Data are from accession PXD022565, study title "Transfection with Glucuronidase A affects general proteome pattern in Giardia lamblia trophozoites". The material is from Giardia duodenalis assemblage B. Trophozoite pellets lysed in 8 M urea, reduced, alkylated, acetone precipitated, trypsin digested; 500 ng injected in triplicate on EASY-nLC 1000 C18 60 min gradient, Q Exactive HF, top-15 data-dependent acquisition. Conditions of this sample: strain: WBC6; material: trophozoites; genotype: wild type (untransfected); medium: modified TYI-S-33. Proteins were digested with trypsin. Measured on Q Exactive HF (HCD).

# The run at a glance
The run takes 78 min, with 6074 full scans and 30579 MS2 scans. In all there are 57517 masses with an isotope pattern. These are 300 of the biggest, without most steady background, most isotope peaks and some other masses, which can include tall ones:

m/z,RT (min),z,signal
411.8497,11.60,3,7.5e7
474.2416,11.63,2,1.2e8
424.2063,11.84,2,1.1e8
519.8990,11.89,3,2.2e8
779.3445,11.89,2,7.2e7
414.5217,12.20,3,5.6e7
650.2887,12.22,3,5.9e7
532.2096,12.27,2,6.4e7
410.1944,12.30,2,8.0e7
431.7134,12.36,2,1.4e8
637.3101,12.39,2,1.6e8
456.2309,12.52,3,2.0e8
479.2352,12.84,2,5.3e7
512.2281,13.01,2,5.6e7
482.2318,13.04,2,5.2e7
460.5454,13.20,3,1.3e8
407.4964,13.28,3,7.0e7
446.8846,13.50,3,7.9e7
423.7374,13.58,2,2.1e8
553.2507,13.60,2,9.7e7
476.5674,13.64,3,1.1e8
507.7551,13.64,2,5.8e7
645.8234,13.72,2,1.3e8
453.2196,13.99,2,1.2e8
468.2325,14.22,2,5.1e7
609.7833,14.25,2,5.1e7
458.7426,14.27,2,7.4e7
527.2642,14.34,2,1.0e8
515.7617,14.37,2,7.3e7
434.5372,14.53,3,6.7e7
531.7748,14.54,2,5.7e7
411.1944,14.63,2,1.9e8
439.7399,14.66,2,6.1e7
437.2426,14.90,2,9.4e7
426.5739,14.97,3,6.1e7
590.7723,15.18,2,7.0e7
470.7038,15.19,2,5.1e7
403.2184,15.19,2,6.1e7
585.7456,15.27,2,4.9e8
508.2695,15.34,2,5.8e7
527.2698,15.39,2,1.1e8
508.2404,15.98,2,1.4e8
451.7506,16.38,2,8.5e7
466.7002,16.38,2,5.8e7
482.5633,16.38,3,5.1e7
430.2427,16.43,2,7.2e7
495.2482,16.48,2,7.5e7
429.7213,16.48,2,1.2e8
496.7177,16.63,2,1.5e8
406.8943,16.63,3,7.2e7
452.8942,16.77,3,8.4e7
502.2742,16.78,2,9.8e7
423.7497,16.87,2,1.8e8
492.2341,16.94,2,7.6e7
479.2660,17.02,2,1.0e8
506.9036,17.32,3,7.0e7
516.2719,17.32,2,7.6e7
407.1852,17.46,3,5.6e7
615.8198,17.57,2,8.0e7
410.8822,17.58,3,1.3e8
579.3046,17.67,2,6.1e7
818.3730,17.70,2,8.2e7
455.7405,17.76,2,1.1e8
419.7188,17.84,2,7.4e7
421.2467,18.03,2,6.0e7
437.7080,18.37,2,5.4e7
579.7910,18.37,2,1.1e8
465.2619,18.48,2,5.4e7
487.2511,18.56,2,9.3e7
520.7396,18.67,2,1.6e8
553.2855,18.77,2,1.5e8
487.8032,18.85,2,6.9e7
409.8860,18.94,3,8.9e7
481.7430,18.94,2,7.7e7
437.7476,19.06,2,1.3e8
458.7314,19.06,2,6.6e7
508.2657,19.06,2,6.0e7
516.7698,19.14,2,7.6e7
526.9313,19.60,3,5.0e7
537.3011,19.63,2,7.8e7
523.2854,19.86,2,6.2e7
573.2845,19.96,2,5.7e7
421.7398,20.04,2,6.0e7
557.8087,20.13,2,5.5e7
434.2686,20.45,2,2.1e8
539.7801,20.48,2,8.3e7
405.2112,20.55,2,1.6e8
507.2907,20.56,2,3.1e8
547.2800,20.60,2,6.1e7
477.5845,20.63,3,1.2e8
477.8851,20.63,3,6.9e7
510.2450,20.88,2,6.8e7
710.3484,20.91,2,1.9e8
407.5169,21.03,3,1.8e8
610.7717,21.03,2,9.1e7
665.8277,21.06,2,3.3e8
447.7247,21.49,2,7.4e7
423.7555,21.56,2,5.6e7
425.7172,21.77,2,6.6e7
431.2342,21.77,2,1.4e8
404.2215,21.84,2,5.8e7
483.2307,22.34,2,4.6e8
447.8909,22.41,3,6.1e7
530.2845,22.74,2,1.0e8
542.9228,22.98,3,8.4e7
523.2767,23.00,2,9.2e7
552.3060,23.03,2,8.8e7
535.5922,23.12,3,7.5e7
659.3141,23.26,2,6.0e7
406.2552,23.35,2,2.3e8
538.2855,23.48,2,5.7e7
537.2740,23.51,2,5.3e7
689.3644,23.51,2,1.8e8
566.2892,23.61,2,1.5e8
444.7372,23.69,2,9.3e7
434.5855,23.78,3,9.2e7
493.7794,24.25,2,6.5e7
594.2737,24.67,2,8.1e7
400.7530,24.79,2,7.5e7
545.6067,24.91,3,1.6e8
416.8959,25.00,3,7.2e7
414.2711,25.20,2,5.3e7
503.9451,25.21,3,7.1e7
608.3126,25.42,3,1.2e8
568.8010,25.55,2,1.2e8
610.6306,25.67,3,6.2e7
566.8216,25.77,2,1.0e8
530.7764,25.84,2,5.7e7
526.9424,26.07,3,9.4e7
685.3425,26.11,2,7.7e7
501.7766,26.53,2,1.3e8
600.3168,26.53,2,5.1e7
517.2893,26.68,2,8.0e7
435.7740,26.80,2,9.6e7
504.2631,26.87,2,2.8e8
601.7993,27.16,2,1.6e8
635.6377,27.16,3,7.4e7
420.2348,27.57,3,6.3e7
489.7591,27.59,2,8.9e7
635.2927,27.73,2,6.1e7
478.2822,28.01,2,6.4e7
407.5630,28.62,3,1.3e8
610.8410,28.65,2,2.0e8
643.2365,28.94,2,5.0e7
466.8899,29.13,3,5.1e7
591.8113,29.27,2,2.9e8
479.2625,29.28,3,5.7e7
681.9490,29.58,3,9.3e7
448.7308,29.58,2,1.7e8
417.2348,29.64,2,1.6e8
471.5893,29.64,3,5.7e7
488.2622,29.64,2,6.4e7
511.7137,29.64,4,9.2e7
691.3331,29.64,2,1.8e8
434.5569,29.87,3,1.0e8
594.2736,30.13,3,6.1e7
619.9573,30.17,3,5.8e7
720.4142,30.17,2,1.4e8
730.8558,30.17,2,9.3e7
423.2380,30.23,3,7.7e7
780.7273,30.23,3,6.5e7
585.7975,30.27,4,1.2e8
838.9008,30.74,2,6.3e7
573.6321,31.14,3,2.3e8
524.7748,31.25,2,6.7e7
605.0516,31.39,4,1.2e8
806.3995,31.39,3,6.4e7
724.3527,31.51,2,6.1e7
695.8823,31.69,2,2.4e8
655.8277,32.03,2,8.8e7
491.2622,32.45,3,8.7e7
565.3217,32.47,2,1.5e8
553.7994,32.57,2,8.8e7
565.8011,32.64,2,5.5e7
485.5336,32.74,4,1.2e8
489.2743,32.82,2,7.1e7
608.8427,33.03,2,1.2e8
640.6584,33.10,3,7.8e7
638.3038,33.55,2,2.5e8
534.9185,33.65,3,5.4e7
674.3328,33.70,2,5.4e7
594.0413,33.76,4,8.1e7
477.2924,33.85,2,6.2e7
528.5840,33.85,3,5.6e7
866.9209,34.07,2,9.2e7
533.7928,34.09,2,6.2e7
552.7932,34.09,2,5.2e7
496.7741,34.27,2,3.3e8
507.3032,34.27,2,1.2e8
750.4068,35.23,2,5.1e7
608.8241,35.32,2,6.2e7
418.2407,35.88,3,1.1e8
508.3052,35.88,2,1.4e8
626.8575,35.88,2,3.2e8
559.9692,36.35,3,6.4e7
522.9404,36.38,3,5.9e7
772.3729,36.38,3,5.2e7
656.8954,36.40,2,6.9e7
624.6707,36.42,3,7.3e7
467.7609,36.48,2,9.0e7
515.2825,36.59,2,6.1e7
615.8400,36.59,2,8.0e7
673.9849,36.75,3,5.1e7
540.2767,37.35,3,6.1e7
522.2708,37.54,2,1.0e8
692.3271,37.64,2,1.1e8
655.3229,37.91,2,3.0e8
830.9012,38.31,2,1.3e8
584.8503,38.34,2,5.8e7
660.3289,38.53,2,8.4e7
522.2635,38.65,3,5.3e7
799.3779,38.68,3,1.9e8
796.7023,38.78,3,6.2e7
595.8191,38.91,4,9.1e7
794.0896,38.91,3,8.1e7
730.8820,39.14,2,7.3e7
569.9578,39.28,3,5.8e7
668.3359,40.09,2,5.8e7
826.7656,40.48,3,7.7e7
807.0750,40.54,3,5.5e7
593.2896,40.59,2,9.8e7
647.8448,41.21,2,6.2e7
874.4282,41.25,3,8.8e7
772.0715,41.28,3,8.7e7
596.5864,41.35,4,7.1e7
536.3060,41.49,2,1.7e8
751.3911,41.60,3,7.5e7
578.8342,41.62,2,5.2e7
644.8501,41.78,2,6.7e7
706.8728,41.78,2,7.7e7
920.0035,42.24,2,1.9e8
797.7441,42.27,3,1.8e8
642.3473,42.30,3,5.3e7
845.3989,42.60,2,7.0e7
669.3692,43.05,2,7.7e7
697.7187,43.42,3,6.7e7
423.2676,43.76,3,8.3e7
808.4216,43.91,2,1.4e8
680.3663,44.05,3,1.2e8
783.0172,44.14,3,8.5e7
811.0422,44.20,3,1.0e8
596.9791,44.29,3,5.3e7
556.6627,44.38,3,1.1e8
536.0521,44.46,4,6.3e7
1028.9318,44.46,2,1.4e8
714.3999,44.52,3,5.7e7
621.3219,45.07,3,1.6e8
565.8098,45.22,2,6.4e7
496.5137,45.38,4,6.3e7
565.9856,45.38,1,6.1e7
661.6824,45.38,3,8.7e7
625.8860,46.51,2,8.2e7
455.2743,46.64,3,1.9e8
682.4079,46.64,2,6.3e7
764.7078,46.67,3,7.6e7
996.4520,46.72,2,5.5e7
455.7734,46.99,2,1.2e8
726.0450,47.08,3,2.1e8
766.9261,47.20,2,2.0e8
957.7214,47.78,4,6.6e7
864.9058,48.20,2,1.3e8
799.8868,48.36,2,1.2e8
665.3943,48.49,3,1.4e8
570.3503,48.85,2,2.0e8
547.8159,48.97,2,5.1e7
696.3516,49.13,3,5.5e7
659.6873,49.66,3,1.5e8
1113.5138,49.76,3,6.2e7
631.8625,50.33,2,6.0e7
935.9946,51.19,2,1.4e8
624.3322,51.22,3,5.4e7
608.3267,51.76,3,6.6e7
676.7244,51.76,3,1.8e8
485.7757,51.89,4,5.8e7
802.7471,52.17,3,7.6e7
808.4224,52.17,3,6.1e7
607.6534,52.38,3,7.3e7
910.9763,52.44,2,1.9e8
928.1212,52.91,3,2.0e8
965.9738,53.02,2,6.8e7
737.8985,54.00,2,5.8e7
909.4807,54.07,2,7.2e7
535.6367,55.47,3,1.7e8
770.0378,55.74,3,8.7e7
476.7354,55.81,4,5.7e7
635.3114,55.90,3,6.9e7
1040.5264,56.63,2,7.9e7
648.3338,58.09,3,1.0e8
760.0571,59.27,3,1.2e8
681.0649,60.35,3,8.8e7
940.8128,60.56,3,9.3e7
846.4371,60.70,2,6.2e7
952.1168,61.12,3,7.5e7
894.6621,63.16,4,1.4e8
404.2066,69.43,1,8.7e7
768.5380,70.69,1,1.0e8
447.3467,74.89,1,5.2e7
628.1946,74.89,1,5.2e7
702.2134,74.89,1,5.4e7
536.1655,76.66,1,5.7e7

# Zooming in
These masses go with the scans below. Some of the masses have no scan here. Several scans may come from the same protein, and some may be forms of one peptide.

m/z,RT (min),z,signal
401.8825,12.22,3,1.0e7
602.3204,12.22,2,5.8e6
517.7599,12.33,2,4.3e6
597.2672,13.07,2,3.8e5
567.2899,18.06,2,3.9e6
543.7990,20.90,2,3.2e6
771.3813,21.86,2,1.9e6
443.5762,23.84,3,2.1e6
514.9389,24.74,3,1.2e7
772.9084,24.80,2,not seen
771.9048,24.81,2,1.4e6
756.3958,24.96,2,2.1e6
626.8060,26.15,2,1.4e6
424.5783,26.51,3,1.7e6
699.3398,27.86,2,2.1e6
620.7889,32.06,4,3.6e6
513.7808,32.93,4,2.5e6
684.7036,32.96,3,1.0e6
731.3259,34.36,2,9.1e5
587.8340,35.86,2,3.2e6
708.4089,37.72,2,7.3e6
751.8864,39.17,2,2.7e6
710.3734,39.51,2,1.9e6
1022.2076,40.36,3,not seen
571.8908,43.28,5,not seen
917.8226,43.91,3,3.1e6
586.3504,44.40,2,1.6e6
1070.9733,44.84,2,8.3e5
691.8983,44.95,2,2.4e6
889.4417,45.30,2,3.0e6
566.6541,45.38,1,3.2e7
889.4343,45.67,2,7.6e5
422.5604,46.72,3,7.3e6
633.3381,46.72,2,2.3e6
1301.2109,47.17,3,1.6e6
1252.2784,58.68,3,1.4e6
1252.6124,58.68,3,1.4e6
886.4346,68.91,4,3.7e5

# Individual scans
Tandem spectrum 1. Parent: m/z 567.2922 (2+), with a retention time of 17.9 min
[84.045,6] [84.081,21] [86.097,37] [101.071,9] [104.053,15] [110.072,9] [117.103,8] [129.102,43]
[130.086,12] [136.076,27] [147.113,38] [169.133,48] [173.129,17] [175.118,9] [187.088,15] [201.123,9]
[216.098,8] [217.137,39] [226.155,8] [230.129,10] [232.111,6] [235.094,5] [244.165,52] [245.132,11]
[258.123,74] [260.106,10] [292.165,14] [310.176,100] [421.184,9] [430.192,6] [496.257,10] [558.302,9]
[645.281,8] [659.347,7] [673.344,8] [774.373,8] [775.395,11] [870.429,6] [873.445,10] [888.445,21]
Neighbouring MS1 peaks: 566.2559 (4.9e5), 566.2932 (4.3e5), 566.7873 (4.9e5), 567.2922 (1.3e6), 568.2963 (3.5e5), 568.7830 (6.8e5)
Identified fragments:
y(1): 147.113
y(2): 244.165
y(6): 673.344
y(8): 888.445
b(2): 245.132
b(7): 774.373
y(1)-18: 129.102
y(1)-17: 130.086
y(2)-18: 226.155
y(8)-18: 870.429
a(2): 217.137
internal-TNVD: 430.192
Imm-Q-17: 84.045
Imm-K-17: 84.081
Imm-L/I: 86.097
Imm-Q: 101.071
Imm-M: 104.053
Possible identities:
  LMSQTNVDPK with an M+1 precursor (confidence 0.90)

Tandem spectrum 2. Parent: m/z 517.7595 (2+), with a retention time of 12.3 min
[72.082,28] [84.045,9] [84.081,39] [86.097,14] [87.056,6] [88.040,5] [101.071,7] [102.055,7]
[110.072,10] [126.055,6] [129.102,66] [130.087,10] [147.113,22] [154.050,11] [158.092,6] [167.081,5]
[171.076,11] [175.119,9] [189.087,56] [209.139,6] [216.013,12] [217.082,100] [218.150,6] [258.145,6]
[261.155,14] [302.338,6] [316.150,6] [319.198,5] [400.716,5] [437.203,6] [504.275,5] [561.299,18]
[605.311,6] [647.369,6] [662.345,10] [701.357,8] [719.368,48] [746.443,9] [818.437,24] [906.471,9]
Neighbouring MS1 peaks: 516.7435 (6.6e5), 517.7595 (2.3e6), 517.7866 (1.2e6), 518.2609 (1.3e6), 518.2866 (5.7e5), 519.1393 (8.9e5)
Identified fragments:
y(1): 147.113
y(2): 261.155
y(5): 504.275
y(6): 561.299
y(7): 662.345
y(8): 719.368
y(9): 818.437
b(2): 217.082
b(3): 316.150
y(1)-18: 129.102
y(1)-17: 130.087
y(8)-18: 701.357
y(9)-18^2+: 400.716
a(2): 189.087
internal-VGT: 258.145
Imm-V: 72.082
Imm-E-18: 84.045
Imm-K-17: 84.081
Imm-N: 87.056
Imm-E: 102.055
Possible identities:
  SEVGTGGSVNK (confidence 0.99)

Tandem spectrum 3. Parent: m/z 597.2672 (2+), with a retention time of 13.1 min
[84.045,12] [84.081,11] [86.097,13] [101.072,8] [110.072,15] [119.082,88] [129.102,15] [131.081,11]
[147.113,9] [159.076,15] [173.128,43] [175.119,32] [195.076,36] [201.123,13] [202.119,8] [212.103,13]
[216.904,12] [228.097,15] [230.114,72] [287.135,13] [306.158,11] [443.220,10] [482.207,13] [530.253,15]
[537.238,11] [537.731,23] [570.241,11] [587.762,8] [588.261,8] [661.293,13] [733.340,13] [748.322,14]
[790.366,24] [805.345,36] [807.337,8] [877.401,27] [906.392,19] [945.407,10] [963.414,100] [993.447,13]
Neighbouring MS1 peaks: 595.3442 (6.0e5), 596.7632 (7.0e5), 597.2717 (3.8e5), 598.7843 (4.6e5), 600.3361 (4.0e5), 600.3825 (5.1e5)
Identified fragments: none
Possible identities: no peptide assigned
Seems to contain ions of: TQGTGSMSHMR [z=2] - y(1) 175.119, b(2) 230.114, b(3) 287.135, y(2) 306.158, y(3) 443.220, y(4) 530.253, y(5) 661.293, y(6) 748.322, y(7) 805.345, y(8) 906.392, y(9) 963.414

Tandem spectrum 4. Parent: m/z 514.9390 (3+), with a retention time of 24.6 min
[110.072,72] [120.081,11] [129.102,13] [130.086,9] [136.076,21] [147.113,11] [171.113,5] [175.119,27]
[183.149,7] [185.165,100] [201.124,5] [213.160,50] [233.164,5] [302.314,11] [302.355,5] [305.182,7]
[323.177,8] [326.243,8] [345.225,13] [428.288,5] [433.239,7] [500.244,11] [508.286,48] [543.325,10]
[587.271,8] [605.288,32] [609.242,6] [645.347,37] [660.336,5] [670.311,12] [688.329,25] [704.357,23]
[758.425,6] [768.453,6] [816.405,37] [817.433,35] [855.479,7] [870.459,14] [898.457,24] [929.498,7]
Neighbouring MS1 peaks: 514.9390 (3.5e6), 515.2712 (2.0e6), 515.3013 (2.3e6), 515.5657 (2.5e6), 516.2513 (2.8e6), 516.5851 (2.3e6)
Identified fragments:
y(1): 175.119
y(3): 345.225
y(4): 508.286
y(5): 645.347
y(5)^2+: 323.177
y(6): 758.425
y(7): 855.479
b(4): 500.244
b(5): 587.271
b(6): 688.329
b(8): 898.457
b(6)-18: 670.311
internal-AV: 171.113
Imm-H: 110.072
Imm-Y: 136.076
Possible identities:
  LRDDSTPLHYAVR (confidence 0.99)
Apparently also in the isolation window: VILVGDGATGK [z=2] - y(1) 147.113, b(2) 213.160, y(3) 305.182, b(3) 326.243, y(5) 433.239, y(7) 605.288, y(8) 704.357

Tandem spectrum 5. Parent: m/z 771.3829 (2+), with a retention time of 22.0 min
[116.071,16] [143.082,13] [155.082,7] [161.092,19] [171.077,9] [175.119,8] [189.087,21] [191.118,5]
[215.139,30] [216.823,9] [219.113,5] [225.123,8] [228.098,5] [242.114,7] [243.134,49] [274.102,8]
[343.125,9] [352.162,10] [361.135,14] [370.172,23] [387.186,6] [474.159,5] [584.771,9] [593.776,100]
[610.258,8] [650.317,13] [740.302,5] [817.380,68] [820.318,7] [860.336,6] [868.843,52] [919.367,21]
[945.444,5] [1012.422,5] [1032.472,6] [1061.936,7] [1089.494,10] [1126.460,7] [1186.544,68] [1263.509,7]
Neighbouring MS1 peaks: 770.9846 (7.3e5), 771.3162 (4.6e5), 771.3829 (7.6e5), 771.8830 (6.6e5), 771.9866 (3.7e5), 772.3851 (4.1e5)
Identified fragments:
y(1): 175.119
y(8): 817.380
y(9): 945.444
y(10): 1032.472
y(11): 1089.494
y(12): 1186.544
y(12)^2+: 593.776
y(13)^2+: 650.317
b(2): 243.134
y(12)-18^2+: 584.771
b(2)-18: 225.123
a(2): 215.139
internal-PG: 155.082
internal-PGS: 242.114
internal-PGSQ: 370.172
Possible identities:
  EIIPGSQPGSNEGTR (confidence 0.99)
Apparently also in the isolation window: STGDITPC[Carbamidomethyl]TDHNC[Carbamidomethyl]EIC[Carbamidomethyl]STSR [z=3] - b(2) 189.087, b(4) 361.135, y(5) 610.258, y(8) 1012.422, y(9) 1126.460

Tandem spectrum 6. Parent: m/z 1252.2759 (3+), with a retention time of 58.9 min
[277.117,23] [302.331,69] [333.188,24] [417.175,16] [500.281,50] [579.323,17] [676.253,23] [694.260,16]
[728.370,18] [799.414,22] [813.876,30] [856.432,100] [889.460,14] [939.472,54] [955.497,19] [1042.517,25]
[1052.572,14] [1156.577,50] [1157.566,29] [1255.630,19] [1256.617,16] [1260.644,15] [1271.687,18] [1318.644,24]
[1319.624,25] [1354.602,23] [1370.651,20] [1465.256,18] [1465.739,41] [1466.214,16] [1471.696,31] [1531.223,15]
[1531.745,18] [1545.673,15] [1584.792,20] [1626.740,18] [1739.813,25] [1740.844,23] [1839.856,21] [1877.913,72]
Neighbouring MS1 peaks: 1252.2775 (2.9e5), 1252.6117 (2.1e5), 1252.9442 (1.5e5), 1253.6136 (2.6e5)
Identified fragments:
y(4): 579.323
y(6): 799.414
y(7): 856.432
y(8): 955.497
y(9): 1042.517
y(10): 1156.577
y(11): 1255.630
y(12): 1370.651
y(13): 1471.696
y(14): 1584.792
b(16): 1626.740
b(16)^2+: 813.876
b(17): 1739.813
Possible identities:
  DDQGGVSLLHNFASNAIVNSELTDVNSVGGYYQLR with an M+2 precursor (confidence 0.75)
  DDQGGVSLLHNFASNAIVN[Deamidated]SELTDVNSVGGYYQLR with an M+1 precursor (confidence 0.15)
The 1 Da shift has two readings: isotope or deamidation.

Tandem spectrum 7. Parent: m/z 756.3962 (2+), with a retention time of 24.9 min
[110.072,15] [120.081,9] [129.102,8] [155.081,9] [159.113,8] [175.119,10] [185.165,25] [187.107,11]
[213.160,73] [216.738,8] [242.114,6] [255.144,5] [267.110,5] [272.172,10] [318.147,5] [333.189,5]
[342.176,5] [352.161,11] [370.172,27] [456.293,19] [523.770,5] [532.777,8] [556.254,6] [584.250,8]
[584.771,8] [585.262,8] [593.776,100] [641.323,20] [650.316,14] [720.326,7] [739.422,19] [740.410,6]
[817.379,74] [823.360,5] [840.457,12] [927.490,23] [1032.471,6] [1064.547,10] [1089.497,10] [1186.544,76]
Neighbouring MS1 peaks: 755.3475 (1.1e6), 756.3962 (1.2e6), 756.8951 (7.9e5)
Identified fragments:
y(1): 175.119
y(3): 333.189
y(7): 720.326
y(8): 817.379
y(10): 1032.471
y(11): 1089.497
y(12): 1186.544
y(12)^2+: 593.776
y(13)^2+: 650.316
b(2): 213.160
y(12)-18^2+: 584.771
y(12)-17^2+: 585.262
a(2): 185.165
internal-PG: 155.081
internal-PGS: 242.114
internal-PGSQ: 370.172
Possible identities:
  VLIPGSQPGSNEGTR (confidence 0.99)

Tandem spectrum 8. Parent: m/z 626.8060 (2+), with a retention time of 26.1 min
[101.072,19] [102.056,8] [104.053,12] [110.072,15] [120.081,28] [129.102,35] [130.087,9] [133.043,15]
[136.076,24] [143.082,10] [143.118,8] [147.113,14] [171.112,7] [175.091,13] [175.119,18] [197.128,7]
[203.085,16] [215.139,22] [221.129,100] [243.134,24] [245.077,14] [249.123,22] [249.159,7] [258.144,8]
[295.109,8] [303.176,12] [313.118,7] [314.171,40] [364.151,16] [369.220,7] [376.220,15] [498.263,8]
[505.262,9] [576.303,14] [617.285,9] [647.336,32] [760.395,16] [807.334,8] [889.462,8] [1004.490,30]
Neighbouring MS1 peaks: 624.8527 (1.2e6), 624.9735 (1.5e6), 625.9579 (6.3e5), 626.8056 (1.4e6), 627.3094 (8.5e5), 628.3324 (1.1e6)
Identified fragments:
y(1): 147.113
y(3): 376.220
y(4): 505.262
y(5): 576.303
y(6): 647.336
y(8): 889.462
y(9): 1004.490
b(2): 249.123
b(3): 364.151
y(1)-18: 129.102
y(1)-17: 130.087
y(2)-17: 258.144
a(2): 221.129
internal-AA: 143.082
internal-EI-28: 215.139
internal-EI: 243.134
internal-DE: 245.077
internal-EIA: 314.171
Imm-Q: 101.072
Imm-E: 102.056
Imm-F: 120.081
Possible identities:
  TFDEIAAETQK (confidence 0.99)

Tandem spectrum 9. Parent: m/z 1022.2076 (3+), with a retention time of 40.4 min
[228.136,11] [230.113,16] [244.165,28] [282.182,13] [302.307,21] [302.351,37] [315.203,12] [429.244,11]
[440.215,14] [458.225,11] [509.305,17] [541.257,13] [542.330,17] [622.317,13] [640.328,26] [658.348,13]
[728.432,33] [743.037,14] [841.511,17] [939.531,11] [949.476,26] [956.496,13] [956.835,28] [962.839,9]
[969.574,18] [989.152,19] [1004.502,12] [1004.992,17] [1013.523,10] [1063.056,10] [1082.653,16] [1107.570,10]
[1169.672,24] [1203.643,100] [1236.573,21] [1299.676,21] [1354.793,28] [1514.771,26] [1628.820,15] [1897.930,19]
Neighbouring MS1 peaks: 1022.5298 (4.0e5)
Identified fragments:
y(11): 1299.676
y(17): 1897.930
y(17)^2+: 949.476
y(18)^2+: 1013.523
y(19)^2+: 1063.056
y(22)^2+: 1203.643
b(3): 230.113
b(5): 458.225
b(7): 658.348
b(10): 939.531
y(18)-18^2+: 1004.502
y(18)-17^2+: 1004.992
b(5)-18: 440.215
b(6)-18: 541.257
b(7)-18: 640.328
internal-VQ: 228.136
internal-PLA: 282.182
Possible identities:
  AGTLDTVPLAVQPSPTTDQRPQDQSLSIK with an M+1 precursor (confidence 0.90)

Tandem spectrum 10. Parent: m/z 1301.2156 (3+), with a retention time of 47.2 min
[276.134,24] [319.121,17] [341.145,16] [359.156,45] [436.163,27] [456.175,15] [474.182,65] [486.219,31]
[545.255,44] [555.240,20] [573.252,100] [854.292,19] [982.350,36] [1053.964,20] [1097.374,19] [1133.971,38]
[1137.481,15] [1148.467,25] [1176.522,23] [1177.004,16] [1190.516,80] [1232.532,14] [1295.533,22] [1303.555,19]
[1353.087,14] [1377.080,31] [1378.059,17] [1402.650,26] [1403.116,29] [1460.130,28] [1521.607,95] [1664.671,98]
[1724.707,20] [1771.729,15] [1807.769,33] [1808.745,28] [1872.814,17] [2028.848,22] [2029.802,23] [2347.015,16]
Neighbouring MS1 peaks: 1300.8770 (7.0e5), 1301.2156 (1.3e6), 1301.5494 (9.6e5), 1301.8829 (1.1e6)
Identified fragments: none
Possible identities: unidentified

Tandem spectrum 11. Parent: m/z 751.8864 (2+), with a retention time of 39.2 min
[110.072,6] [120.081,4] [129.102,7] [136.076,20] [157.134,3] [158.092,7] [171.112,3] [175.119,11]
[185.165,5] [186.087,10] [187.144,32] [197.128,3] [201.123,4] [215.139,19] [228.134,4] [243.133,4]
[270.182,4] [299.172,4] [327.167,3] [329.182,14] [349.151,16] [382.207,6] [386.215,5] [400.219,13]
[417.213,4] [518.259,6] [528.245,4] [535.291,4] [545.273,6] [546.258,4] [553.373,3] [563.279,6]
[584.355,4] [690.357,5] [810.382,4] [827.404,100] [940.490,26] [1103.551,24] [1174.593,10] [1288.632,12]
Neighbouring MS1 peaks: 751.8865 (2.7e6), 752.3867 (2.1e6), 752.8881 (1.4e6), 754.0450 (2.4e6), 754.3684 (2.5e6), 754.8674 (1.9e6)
Identified fragments:
y(1): 175.119
y(7): 827.404
y(8): 940.490
y(9): 1103.551
y(10): 1174.593
y(11): 1288.632
b(2): 215.139
b(3): 329.182
b(4): 400.219
b(5): 563.279
y(1)-17: 158.092
y(7)-17: 810.382
b(2)-18: 197.128
b(4)-18: 382.207
b(5)-18: 545.273
b(5)-17: 546.258
a(2): 187.144
a(5): 535.291
internal-NA: 186.087
internal-LN: 228.134
internal-LNA: 299.172
internal-NAY: 349.151
Imm-Y: 136.076
Possible identities:
  TLNAYIPAYSAYR (confidence 0.99)

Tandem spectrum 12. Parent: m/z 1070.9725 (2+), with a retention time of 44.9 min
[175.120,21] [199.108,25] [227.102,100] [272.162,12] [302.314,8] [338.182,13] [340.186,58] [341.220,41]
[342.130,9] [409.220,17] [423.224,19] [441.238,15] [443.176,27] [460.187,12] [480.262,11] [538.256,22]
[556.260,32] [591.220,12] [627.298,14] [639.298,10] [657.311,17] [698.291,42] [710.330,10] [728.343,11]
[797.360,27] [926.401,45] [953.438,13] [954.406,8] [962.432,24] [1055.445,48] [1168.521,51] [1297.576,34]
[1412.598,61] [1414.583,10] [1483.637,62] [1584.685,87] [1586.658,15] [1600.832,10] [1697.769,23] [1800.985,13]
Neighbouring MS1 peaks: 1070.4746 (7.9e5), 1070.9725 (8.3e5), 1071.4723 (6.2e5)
Identified fragments:
y(1): 175.120
y(2): 338.182
y(3): 409.220
y(4): 538.256
y(5): 698.291
y(6): 797.360
y(7): 926.401
y(8): 1055.445
y(9): 1168.521
y(10): 1297.576
y(11): 1412.598
y(12): 1483.637
y(13): 1584.685
y(14): 1697.769
y(16)^2+: 962.432
b(4): 443.176
b(5): 556.260
b(6): 657.311
b(7): 728.343
y(16)-18^2+: 953.438
b(6)-18: 639.298
b(7)-18: 710.330
b(9)-18: 954.406
internal-PE-28: 199.108
internal-PE: 227.102
internal-PEL: 340.186
internal-DPE: 342.130
internal-VC[Carbamidomethyl]EA: 460.187
internal-PELTAD: 627.298
Possible identities:
  TDPELTADELEEVC[Carbamidomethyl]EAYR with an M+1 precursor (confidence 0.99)

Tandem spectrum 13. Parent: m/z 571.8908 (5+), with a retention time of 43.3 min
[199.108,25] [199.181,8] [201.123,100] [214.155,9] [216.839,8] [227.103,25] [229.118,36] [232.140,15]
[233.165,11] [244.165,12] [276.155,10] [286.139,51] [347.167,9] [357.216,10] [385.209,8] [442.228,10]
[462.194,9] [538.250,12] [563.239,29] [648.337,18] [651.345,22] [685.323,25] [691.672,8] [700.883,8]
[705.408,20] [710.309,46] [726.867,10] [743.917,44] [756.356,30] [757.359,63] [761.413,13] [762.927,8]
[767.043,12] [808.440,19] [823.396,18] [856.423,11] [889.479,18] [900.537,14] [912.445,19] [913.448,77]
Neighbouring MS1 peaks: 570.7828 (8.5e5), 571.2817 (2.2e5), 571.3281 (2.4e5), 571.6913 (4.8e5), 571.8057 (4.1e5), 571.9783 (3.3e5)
Identified fragments:
y(5): 685.323
y(11)^2+: 726.867
y(16)^3+: 691.672
y(18)^3+: 767.043
b(3): 286.139
b(4): 385.209
b(5): 442.228
Possible identities:
  IGDVGLPEIDYTKRPDYHVFEAYR with an M+2 precursor (confidence 0.65)

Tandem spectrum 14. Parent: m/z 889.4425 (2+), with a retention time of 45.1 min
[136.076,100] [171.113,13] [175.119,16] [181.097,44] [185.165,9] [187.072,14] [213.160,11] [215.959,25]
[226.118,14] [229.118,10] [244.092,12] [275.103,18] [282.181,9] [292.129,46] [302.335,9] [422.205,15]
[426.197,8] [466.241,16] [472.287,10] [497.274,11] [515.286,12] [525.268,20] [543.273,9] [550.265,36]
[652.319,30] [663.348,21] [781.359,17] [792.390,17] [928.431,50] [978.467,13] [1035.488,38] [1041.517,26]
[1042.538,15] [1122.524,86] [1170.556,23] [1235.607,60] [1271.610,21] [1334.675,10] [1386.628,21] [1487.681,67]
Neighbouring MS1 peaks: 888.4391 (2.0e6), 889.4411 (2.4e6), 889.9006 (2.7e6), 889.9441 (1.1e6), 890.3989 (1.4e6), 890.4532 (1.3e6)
Identified fragments:
y(4): 422.205
y(6): 550.265
y(7): 663.348
y(8): 792.390
y(9): 978.467
y(10): 1035.488
y(11): 1122.524
y(12): 1235.607
y(13): 1334.675
b(2): 171.113
b(6): 543.273
b(5)-18: 426.197
b(6)-18: 525.268
internal-GEG: 244.092
Possible identities:
  LGEGSVISGWEIGASGMK (confidence 0.99)

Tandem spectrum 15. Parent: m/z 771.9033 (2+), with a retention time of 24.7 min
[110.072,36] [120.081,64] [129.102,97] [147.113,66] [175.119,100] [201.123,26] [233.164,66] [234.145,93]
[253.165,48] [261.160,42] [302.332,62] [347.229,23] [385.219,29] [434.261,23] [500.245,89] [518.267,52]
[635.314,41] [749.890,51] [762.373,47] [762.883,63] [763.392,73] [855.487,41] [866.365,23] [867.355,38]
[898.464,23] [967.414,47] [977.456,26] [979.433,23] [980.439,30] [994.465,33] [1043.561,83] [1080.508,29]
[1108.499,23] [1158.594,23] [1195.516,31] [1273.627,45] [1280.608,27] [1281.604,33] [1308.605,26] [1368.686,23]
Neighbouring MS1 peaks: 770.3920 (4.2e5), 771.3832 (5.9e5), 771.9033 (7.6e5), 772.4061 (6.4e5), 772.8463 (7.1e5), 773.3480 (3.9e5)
The same neutral mass as scan 4, in a different charge state and at about the same time. Shared peaks include scan 4's b(4), b(8), y(1) and y(7).
Identified fragments:
y(1): 175.119
y(7): 855.487
y(9): 1043.561
y(10): 1158.594
y(11): 1273.627
b(3): 385.219
b(4): 500.245
b(8): 898.464
b(9)^2+: 518.267
b(11)^2+: 635.314
b(12): 1368.686
b(2)-17: 253.165
p-17^2+: 763.392
Imm-H: 110.072
Possible identities:
  LRDDSTPLHYAVR (confidence 0.99)

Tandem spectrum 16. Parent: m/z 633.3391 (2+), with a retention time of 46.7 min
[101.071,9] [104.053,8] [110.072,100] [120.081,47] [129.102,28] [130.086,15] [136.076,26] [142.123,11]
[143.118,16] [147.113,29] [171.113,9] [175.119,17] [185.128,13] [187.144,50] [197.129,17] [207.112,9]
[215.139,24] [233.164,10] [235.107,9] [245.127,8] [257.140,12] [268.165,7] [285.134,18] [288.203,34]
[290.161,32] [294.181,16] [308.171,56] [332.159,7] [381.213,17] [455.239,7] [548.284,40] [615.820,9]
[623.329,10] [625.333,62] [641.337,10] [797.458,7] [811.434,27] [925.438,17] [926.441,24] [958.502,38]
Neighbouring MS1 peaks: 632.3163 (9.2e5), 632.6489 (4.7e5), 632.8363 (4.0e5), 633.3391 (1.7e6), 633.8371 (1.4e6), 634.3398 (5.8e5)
Identified fragments:
y(1): 147.113
y(2): 294.181
y(3): 381.213
y(5): 625.333
y(7): 811.434
y(8): 958.502
y(9)^2+: 548.284
b(2): 171.113
b(3): 308.171
b(4): 455.239
b(6): 641.337
y(1)-18: 129.102
y(1)-17: 130.086
b(3)-18: 290.161
b(6)-18: 623.329
a(2): 143.118
internal-VP: 197.129
internal-FS-28: 207.112
internal-FS: 235.107
internal-PF: 245.127
internal-HF-28: 257.140
internal-HF: 285.134
internal-PFS: 332.159
Imm-H: 110.072
Imm-F: 120.081
Possible identities:
  GLHFSVPFSFK (confidence 0.99)

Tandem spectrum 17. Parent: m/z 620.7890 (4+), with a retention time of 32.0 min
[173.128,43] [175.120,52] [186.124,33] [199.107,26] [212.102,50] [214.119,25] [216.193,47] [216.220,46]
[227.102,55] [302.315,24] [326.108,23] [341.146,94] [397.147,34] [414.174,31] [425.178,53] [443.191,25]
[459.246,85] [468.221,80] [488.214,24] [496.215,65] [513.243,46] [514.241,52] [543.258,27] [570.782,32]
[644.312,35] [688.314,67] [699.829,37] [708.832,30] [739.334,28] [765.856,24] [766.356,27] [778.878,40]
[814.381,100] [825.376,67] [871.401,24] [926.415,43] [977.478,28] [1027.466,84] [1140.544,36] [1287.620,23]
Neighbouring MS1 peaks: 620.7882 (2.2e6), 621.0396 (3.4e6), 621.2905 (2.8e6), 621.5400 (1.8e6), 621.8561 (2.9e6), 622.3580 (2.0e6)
Identified fragments:
y(1): 175.120
y(3): 459.246
y(5): 688.314
y(6): 825.376
y(7): 926.415
y(8): 1027.466
y(8)^2+: 514.241
y(9): 1140.544
y(9)^2+: 570.782
y(10): 1287.620
y(10)^2+: 644.312
y(11)^2+: 708.832
y(12)^2+: 765.856
y(13)^2+: 814.381
y(13)^3+: 543.258
y(14)^2+: 871.401
b(3): 214.119
b(7): 513.243
b(9): 739.334
y(11)-18^2+: 699.829
b(6)-17: 425.178
b(7)-17: 496.215
a(3): 186.124
internal-PE-28: 199.107
internal-NP: 212.102
internal-PE: 227.102
internal-PEN: 341.146
internal-PNEF: 488.214
y(12)^2+ M+1: 766.356
Possible identities:
  VGGGGNAPENPNEFLTTHNDHFR (confidence 0.99)

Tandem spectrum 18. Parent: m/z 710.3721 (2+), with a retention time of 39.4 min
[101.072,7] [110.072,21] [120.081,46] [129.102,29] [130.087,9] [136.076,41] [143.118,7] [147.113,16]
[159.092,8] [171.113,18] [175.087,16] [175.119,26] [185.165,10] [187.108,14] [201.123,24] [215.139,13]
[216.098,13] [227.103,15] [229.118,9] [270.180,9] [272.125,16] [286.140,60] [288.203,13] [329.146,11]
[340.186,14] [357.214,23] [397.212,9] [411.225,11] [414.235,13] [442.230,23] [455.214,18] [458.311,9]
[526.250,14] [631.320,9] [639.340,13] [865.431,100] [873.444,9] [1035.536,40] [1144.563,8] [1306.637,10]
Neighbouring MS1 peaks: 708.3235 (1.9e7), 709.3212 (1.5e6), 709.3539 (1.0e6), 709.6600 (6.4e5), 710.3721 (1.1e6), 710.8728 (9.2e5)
Identified fragments:
y(1): 147.113
y(3): 411.225
y(4): 526.250
y(5): 639.340
y(7): 865.431
y(9): 1035.536
b(2): 171.113
b(3): 286.140
b(5): 442.230
y(1)-18: 129.102
y(1)-17: 130.087
a(2): 143.118
a(5): 414.235
internal-ID-28: 201.123
internal-PE: 227.103
internal-ID: 229.118
internal-VGL: 270.180
internal-GDV: 272.125
internal-GDVG: 329.146
internal-LPE: 340.186
internal-PEID: 455.214
Imm-Y: 136.076
Possible identities:
  IGDVGLPEIDYTK (confidence 0.99)

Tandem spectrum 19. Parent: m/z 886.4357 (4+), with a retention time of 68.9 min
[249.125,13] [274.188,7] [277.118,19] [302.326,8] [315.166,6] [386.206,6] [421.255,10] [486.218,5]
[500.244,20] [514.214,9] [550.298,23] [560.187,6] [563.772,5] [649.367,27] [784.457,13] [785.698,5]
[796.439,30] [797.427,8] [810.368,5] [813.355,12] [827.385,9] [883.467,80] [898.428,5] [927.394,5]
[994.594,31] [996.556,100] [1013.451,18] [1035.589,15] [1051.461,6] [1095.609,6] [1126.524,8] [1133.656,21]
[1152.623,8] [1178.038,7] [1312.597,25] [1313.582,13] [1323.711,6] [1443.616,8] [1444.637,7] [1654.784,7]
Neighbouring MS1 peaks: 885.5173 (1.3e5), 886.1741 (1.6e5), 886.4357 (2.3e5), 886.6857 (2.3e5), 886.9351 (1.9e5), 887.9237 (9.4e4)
Identified fragments: none
Possible identities: unassigned

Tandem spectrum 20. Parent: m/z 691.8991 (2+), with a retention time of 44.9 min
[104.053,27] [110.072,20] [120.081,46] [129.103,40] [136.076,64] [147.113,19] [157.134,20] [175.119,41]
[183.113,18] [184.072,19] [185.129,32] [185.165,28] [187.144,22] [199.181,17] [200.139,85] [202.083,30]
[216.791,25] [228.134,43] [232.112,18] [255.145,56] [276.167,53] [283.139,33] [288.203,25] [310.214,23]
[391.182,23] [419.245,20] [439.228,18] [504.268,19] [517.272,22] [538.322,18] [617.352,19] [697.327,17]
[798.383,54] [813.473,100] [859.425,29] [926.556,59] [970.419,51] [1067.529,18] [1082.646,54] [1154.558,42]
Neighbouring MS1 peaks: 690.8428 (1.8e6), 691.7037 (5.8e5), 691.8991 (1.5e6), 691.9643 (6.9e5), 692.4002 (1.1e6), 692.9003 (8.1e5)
Identified fragments:
y(1): 147.113
y(3): 391.182
y(4): 504.268
y(5): 617.352
y(7): 813.473
y(8): 926.556
y(10): 1082.646
b(3): 202.083
y(1)-18: 129.103
b(3)-18: 184.072
b(4)-18: 283.139
b(6)-18: 439.228
internal-VLP: 310.214
internal-PVLLD: 538.322
Possible identities:
  GGSVGVLPVLLDEK (confidence 0.50)
  GGSVGVLPVLIDEK (confidence 0.50)
The I/L forms fit the peaks equally well.

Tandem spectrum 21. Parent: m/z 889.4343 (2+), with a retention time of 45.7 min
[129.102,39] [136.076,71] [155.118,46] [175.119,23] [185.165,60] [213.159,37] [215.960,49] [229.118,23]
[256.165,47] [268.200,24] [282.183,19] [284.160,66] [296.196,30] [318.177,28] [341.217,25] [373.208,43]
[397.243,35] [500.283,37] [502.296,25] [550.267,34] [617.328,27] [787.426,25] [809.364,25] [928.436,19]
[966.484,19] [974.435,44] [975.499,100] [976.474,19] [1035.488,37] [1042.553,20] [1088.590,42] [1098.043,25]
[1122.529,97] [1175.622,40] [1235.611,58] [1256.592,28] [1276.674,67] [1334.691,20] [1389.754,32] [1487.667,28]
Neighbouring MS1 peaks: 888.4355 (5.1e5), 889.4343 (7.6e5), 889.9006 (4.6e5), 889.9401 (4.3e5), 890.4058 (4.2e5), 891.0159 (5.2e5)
The same precursor as scan 14. The peaks in common include that scan's y(6), y(10), y(11), y(12) and y(13).
Identified fragments:
y(6): 550.267
y(10): 1035.488
y(11): 1122.529
y(12): 1235.611
y(13): 1334.691
y(1)-18: 129.102
Possible identities:
  LGEGSVISGWEIGASGMK (confidence 0.90)

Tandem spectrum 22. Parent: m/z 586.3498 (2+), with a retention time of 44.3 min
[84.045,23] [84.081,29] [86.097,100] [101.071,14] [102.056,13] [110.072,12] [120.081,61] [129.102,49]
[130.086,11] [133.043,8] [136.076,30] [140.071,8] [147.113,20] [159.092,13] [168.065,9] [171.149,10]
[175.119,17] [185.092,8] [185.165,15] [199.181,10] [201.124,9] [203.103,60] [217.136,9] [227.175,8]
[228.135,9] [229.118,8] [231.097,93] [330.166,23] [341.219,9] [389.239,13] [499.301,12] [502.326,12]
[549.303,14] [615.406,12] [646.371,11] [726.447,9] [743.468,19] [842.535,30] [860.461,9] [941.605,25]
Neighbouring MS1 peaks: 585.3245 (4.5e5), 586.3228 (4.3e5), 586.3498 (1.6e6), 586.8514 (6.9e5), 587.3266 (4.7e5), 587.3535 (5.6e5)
Identified fragments:
y(1): 147.113
y(3): 389.239
y(4): 502.326
y(5): 615.406
y(6): 743.468
y(7): 842.535
y(8): 941.605
b(2): 231.097
b(3): 330.166
y(1)-18: 129.102
y(1)-17: 130.086
y(6)-17: 726.447
a(2): 203.103
internal-LL-28: 199.181
internal-EV-28: 201.124
internal-LL: 227.175
internal-VQ: 228.135
internal-EV: 229.118
internal-VQL: 341.219
Imm-E-18: 84.045
Imm-K-17: 84.081
Imm-L/I: 86.097
Imm-Q: 101.071
Imm-E: 102.056
Possible identities:
  TEVVQLLLEK (confidence 0.99)

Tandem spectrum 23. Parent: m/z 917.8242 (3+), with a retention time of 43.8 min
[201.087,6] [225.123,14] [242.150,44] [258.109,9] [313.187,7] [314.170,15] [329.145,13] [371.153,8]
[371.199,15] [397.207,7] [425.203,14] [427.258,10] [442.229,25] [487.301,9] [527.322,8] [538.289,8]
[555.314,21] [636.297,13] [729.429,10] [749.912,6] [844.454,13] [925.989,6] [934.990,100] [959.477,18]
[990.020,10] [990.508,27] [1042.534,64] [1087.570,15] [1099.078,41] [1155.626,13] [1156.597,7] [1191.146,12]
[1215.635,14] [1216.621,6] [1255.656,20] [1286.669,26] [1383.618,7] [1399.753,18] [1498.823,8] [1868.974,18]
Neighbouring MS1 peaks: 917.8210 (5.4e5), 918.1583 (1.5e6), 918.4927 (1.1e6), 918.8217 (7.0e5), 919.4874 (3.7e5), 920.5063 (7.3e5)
Identified fragments:
y(4): 487.301
y(6): 729.429
y(7): 844.454
y(8): 959.477
y(9): 1087.570
y(10): 1215.635
y(11): 1286.669
y(12): 1399.753
y(13): 1498.823
y(13)^2+: 749.912
y(17): 1868.974
y(17)^2+: 934.990
y(19)^2+: 1042.534
y(20)^2+: 1099.078
y(21)^2+: 1155.626
y(22)^2+: 1191.146
y(23)^2+: 1255.656
b(2): 242.150
b(4): 442.229
b(5): 555.314
y(17)-18^2+: 925.989
y(18)-18^2+: 990.020
y(18)-17^2+: 990.508
b(2)-17: 225.123
b(4)-17: 425.203
b(5)-17: 538.289
a(5): 527.322
internal-EA: 201.087
internal-QE: 258.109
internal-LAQ: 313.187
internal-EAL: 314.170
internal-QEA: 329.145
internal-PTGD: 371.153
internal-EALL: 427.258
Possible identities:
  LQEALLSQPTGDVLAQKDDEIAQLR (confidence 0.99)

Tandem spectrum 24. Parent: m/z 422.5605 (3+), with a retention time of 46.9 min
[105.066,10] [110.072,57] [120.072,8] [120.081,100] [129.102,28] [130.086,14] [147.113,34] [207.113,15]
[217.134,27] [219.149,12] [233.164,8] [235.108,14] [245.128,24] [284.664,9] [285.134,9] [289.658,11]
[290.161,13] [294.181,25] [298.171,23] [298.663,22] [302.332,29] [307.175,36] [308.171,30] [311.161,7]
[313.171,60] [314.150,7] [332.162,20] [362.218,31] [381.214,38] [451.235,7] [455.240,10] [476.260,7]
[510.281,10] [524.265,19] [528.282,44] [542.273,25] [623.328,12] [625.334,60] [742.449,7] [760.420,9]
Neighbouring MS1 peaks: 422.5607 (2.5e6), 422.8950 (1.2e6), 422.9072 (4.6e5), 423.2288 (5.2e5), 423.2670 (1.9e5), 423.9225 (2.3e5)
Same neutral mass as scan 16, in a different charge state and at about the same time. Recurring here: that scan's b(3), b(4), y(1), y(2), y(3) and y(5).
Identified fragments:
y(1): 147.113
y(2): 294.181
y(3): 381.214
y(4): 528.282
y(5): 625.334
y(5)^2+: 313.171
b(3): 308.171
b(4): 455.240
b(5): 542.273
y(1)-18: 129.102
y(1)-17: 130.086
b(3)-18: 290.161
b(5)-18: 524.265
b(6)-18: 623.328
internal-FS-28: 207.113
internal-PF-28: 217.134
internal-FS: 235.108
internal-PF: 245.128
internal-HF: 285.134
internal-PFS-18: 314.150
internal-PFS: 332.162
Imm-H: 110.072
Imm-F: 120.081
Possible identities:
  GLHFSVPFSFK (confidence 0.99)

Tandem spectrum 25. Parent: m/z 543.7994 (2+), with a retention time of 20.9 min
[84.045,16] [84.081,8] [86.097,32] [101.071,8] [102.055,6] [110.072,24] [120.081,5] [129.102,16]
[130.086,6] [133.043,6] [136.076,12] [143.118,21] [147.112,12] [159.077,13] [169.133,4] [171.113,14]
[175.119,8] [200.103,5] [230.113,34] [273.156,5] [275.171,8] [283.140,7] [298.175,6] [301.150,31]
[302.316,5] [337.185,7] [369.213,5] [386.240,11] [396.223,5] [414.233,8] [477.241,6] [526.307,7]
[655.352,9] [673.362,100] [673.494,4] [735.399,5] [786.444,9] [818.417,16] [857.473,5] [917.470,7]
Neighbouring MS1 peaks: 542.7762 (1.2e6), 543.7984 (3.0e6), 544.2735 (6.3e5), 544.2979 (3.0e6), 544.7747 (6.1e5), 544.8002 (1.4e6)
Identified fragments:
y(1): 175.119
y(5): 477.241
y(7): 673.362
y(7)^2+: 337.185
y(8): 786.444
b(2): 159.077
b(3): 230.113
b(4): 301.150
b(5): 414.233
y(7)-18: 655.352
b(4)-18: 283.140
b(5)-18: 396.223
a(4): 273.156
a(5): 386.240
internal-GAA: 200.103
internal-PVT: 298.175
Imm-L/I: 86.097
Possible identities:
  TGAALPVTGSGR (confidence 0.99)

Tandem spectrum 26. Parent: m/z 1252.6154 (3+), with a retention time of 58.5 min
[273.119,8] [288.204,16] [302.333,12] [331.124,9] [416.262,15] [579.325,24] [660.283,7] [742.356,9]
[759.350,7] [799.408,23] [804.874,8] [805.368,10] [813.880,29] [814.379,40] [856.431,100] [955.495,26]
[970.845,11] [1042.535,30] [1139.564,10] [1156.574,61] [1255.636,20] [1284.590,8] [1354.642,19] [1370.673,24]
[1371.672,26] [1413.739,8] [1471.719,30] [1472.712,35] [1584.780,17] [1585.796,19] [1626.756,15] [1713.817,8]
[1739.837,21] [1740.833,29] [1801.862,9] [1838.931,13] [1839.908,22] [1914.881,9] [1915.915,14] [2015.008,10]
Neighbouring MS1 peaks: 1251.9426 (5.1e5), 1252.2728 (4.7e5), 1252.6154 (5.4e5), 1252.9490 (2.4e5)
Identified fragments:
y(2): 288.204
y(3): 416.262
y(4): 579.325
y(6): 799.408
y(7): 856.431
y(8): 955.495
y(9): 1042.535
y(10): 1156.574
y(11): 1255.636
y(12): 1370.673
y(13): 1471.719
y(14): 1584.780
b(13): 1354.642
b(16): 1626.756
b(16)^2+: 813.880
b(17): 1739.837
b(18): 1838.931
y(10)-17: 1139.564
b(16)-18^2+: 804.874
b(16)-17^2+: 805.368
a(3): 331.124
internal-ASN: 273.119
b(16)^2+ M+1: 814.379
y(12) M+1: 1371.672
y(13) M+1: 1472.712
y(14) M+1: 1585.796
b(17) M+1: 1740.833
Possible identities:
  DDQGGVSLLHNFASNAIVNSELTDVNSVGGYYQLR with an M+3 precursor (confidence 0.90)
  DDQGGVSLLHNFASNAIVN[Deamidated]SELTDVNSVGGYYQLR with an M+2 precursor (confidence 0.10)
The 1 Da shift has two readings: isotope or deamidation.

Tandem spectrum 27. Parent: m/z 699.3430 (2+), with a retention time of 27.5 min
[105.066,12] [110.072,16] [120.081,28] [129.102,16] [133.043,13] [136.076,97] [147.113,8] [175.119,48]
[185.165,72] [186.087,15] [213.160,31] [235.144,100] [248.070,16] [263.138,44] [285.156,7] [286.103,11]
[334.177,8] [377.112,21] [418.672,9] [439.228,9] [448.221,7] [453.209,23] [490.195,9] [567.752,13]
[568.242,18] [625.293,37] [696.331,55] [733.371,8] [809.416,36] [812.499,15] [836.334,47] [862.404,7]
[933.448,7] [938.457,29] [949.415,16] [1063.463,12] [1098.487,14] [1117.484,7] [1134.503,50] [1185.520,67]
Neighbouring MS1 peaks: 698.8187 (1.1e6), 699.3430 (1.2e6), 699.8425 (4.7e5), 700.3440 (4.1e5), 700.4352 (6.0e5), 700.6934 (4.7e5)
Identified fragments:
y(1): 175.119
y(3): 439.228
y(5): 625.293
y(6): 696.331
y(7): 809.416
y(8): 938.457
y(9): 1098.487
y(10): 1185.520
b(2): 213.160
a(2): 185.165
internal-SC[Carbamidomethyl]: 248.070
internal-SC[Carbamidomethyl]E: 377.112
internal-SC[Carbamidomethyl]EI: 490.195
Imm-C(cam): 133.043
Imm-Y: 136.076
Possible identities:
  LVSC[Carbamidomethyl]EIAGETYR (confidence 0.99)
Apparently also in the isolation window: YVANLHMDYDR [z=2] - b(2) 263.138, b(3) 334.177, b(4) 448.221, y(3) 453.209, y(6) 836.334, y(7) 949.415, y(8) 1063.463, y(9) 1134.503

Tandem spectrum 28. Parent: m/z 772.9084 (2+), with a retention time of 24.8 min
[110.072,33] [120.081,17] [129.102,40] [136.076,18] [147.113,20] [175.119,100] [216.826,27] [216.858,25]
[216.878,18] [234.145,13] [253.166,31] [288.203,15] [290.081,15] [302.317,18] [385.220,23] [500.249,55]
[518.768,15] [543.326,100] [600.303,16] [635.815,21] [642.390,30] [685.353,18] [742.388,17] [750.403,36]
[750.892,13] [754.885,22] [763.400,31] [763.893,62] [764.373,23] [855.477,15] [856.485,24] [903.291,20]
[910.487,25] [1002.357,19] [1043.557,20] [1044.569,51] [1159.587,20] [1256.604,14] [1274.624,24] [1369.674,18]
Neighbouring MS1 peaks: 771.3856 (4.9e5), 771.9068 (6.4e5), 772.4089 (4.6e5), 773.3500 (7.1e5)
Identified fragments:
y(1): 175.119
y(7): 855.477
y(9): 1043.557
b(3): 385.220
b(4): 500.249
y(11)-17: 1256.604
b(2)-17: 253.166
p-17^2+: 763.400
Imm-H: 110.072
Imm-Y: 136.076
y(7) M+1: 856.485
y(9) M+1: 1044.569
Possible identities:
  LRDDSTPLHYAVR with an M+2 precursor (confidence 0.55)

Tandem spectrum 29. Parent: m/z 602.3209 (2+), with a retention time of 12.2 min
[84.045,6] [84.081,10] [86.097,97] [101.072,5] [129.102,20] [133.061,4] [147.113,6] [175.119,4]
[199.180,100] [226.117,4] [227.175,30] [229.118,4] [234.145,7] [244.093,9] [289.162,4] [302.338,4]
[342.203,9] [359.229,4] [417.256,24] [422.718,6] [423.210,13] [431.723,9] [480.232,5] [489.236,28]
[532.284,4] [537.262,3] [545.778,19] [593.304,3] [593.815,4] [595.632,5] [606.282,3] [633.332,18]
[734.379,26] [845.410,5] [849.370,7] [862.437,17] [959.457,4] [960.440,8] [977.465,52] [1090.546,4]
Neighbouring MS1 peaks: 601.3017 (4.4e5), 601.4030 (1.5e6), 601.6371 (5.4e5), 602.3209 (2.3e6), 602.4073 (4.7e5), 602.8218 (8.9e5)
Identified fragments:
y(1): 147.113
y(3): 417.256
y(4): 532.284
y(5): 633.332
y(6): 734.379
y(7): 862.437
y(7)^2+: 431.723
y(8): 977.465
y(8)^2+: 489.236
y(9): 1090.546
y(9)^2+: 545.778
b(2): 227.175
b(3): 342.203
y(1)-18: 129.102
y(7)-17: 845.410
y(7)-18^2+: 422.718
y(7)-17^2+: 423.210
y(8)-18: 959.457
y(8)-17: 960.440
y(8)-18^2+: 480.232
y(9)-17^2+: 537.262
a(2): 199.180
internal-ID: 229.118
internal-DQ: 244.093
Imm-Q-17: 84.045
Imm-K-17: 84.081
Imm-L/I: 86.097
Imm-Q: 101.072
Possible identities:
  IIDQTTDNRK (confidence 0.99)

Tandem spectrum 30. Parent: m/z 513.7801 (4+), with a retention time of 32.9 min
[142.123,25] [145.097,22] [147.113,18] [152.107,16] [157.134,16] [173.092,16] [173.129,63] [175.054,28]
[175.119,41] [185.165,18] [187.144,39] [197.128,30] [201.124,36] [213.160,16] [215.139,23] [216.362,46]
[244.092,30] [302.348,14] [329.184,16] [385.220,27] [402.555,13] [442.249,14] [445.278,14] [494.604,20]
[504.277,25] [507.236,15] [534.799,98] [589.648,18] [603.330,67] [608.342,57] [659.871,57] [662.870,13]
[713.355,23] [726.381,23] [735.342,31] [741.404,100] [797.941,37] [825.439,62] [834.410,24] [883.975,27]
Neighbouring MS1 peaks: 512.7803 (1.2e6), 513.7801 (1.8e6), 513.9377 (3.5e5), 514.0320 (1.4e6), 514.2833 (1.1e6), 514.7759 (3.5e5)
Identified fragments:
y(1): 175.119
y(9)^2+: 534.799
y(10)^2+: 603.330
y(10)^3+: 402.555
y(11)^2+: 659.871
y(12)^2+: 741.404
y(12)^3+: 494.604
y(13)^2+: 797.941
y(15)^2+: 883.975
y(15)^3+: 589.648
b(2): 215.139
b(2)-18: 197.128
a(2): 187.144
internal-TA-28: 145.097
internal-TA: 173.092
internal-AGD: 244.092
Possible identities:
  LTAGDIYLHPQAQEALRR (confidence 0.90)

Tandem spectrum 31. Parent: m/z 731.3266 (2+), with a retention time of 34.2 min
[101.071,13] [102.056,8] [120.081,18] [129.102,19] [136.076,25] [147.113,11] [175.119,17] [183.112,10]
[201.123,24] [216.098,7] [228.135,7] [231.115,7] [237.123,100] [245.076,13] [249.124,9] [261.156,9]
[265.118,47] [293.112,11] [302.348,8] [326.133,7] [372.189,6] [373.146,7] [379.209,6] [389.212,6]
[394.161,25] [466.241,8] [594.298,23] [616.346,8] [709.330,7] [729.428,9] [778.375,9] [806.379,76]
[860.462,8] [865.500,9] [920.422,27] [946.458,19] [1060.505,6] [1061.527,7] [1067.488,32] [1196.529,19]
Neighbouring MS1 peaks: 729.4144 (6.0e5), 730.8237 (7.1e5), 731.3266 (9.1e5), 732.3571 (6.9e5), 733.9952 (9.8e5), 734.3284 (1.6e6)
Identified fragments:
y(1): 175.119
y(3): 379.209
y(4): 466.241
y(5): 594.298
y(6): 709.330
y(7): 806.379
y(8): 920.422
y(9): 1067.488
y(10): 1196.529
b(2): 265.118
b(3): 394.161
a(2): 237.123
internal-QS: 216.098
internal-YE: 293.112
Imm-Q: 101.071
Imm-E: 102.056
Imm-F: 120.081
Imm-Y: 136.076
Possible identities:
  TYEFNPDQSFGR with an M+1 precursor (confidence 0.99)

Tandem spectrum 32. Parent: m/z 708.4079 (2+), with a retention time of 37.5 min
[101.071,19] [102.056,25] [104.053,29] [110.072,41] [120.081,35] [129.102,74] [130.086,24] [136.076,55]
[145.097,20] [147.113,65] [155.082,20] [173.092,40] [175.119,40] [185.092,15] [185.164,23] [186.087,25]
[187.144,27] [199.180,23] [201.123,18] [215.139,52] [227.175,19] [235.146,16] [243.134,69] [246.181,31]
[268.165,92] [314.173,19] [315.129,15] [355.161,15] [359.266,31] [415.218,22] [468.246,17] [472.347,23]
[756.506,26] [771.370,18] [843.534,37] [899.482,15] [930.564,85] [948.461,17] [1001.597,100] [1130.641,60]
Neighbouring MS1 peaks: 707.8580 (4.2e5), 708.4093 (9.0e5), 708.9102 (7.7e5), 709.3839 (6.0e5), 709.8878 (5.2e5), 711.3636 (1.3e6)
Identified fragments:
y(1): 147.113
y(2): 246.181
y(3): 359.266
y(4): 472.347
y(7): 756.506
y(8): 843.534
y(9): 930.564
y(10): 1001.597
y(11): 1130.641
b(2): 173.092
b(4): 415.218
y(1)-18: 129.102
y(1)-17: 130.086
b(2)-18: 155.082
b(3)-18: 268.165
b(5)-18: 468.246
a(2): 145.097
internal-TI-28: 187.144
internal-LL-28: 199.180
internal-TI: 215.139
internal-LL: 227.175
internal-IE: 243.134
internal-IEA: 314.173
Imm-E: 102.056
Possible identities:
  ATIEASSGNLLIVK (confidence 0.99)

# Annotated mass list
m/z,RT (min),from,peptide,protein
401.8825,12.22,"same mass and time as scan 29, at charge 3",IIDQTTDNRK,peptidylprolyl isomerase (A0A132NZT3)
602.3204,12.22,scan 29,IIDQTTDNRK,peptidylprolyl isomerase (A0A132NZT3)
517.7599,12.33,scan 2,SEVGTGGSVNK,-
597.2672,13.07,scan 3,not assigned,-
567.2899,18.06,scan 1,LMSQTNVDPK with an M+1 precursor,-
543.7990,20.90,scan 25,TGAALPVTGSGR,Uncharacterized protein (A0A132NUF4)
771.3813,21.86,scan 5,EIIPGSQPGSNEGTR,Uncharacterized protein (A0A132NUF4)
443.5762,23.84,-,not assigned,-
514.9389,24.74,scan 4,LRDDSTPLHYAVR,-
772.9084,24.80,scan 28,LRDDSTPLHYAVR with an M+2 precursor (uncertain),-
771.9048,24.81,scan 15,LRDDSTPLHYAVR,-
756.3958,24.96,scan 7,VLIPGSQPGSNEGTR,Uncharacterized protein (A0A132NUF4)
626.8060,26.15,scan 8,TFDEIAAETQK,-
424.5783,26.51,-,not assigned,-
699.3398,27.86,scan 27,LVSC[Carbamidomethyl]EIAGETYR,-
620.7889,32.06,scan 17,VGGGGNAPENPNEFLTTHNDHFR,Uncharacterized protein (A0A132NUF4)
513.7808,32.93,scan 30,LTAGDIYLHPQAQEALRR,non-specific serine/threonine protein kinase (A0A132NX79)
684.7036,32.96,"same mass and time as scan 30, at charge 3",LTAGDIYLHPQAQEALRR,non-specific serine/threonine protein kinase (A0A132NX79)
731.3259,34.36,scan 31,TYEFNPDQSFGR with an M+1 precursor,Uncharacterized protein (A0A132NUF4)
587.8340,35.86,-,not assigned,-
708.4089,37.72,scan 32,ATIEASSGNLLIVK,-
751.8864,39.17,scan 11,TLNAYIPAYSAYR,Uncharacterized protein (A0A132NUF4)
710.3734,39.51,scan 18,IGDVGLPEIDYTK,non-specific serine/threonine protein kinase (A0A132NX79)
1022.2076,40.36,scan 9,AGTLDTVPLAVQPSPTTDQRPQDQSLSIK with an M+1 precursor,-
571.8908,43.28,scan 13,IGDVGLPEIDYTKRPDYHVFEAYR with an M+2 precursor (uncertain),"non-specific serine/threonine protein kinase (A0A132NX79), if the peptide is right"
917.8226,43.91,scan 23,LQEALLSQPTGDVLAQKDDEIAQLR,-
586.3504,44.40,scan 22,TEVVQLLLEK,-
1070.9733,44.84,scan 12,TDPELTADELEEVC[Carbamidomethyl]EAYR with an M+1 precursor,-
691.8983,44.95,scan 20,GGSVGVLPVLLDEK (I or L uncertain),-
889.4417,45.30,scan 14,LGEGSVISGWEIGASGMK,peptidylprolyl isomerase (A0A132NZT3)
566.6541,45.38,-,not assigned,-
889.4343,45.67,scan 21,LGEGSVISGWEIGASGMK,peptidylprolyl isomerase (A0A132NZT3)
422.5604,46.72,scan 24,GLHFSVPFSFK,peptidylprolyl isomerase (A0A132NZT3)
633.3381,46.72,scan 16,GLHFSVPFSFK,peptidylprolyl isomerase (A0A132NZT3)
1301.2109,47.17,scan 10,not assigned,-
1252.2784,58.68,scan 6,DDQGGVSLLHNFASNAIVNSELTDVNSVGGYYQLR with an M+2 precursor (uncertain),-
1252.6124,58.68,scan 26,DDQGGVSLLHNFASNAIVNSELTDVNSVGGYYQLR with an M+3 precursor,-
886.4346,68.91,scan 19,not assigned,-

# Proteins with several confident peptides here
- Scans 5, 7, 11, 17, 25 and 31: 6 peptides of Uncharacterized protein (QR46_2324, A0A132NUF4). These scans cover residues 160-174, 184-195, 197-208, 305-319, 721-733 and 808-830 of its 903 residues.
- Scans 14, 16, 21, 24 and 29: 3 peptides of peptidylprolyl isomerase (QR46_0309, A0A132NZT3). These scans cover residues 43-53, 285-294 and 299-316 of its 356 residues.
- Scans 18 and 30: 2 peptides of non-specific serine/threonine protein kinase (QR46_1327, A0A132NX79). These scans cover residues 218-230 and 312-329 of its 334 residues. Scan 13 may belong here too.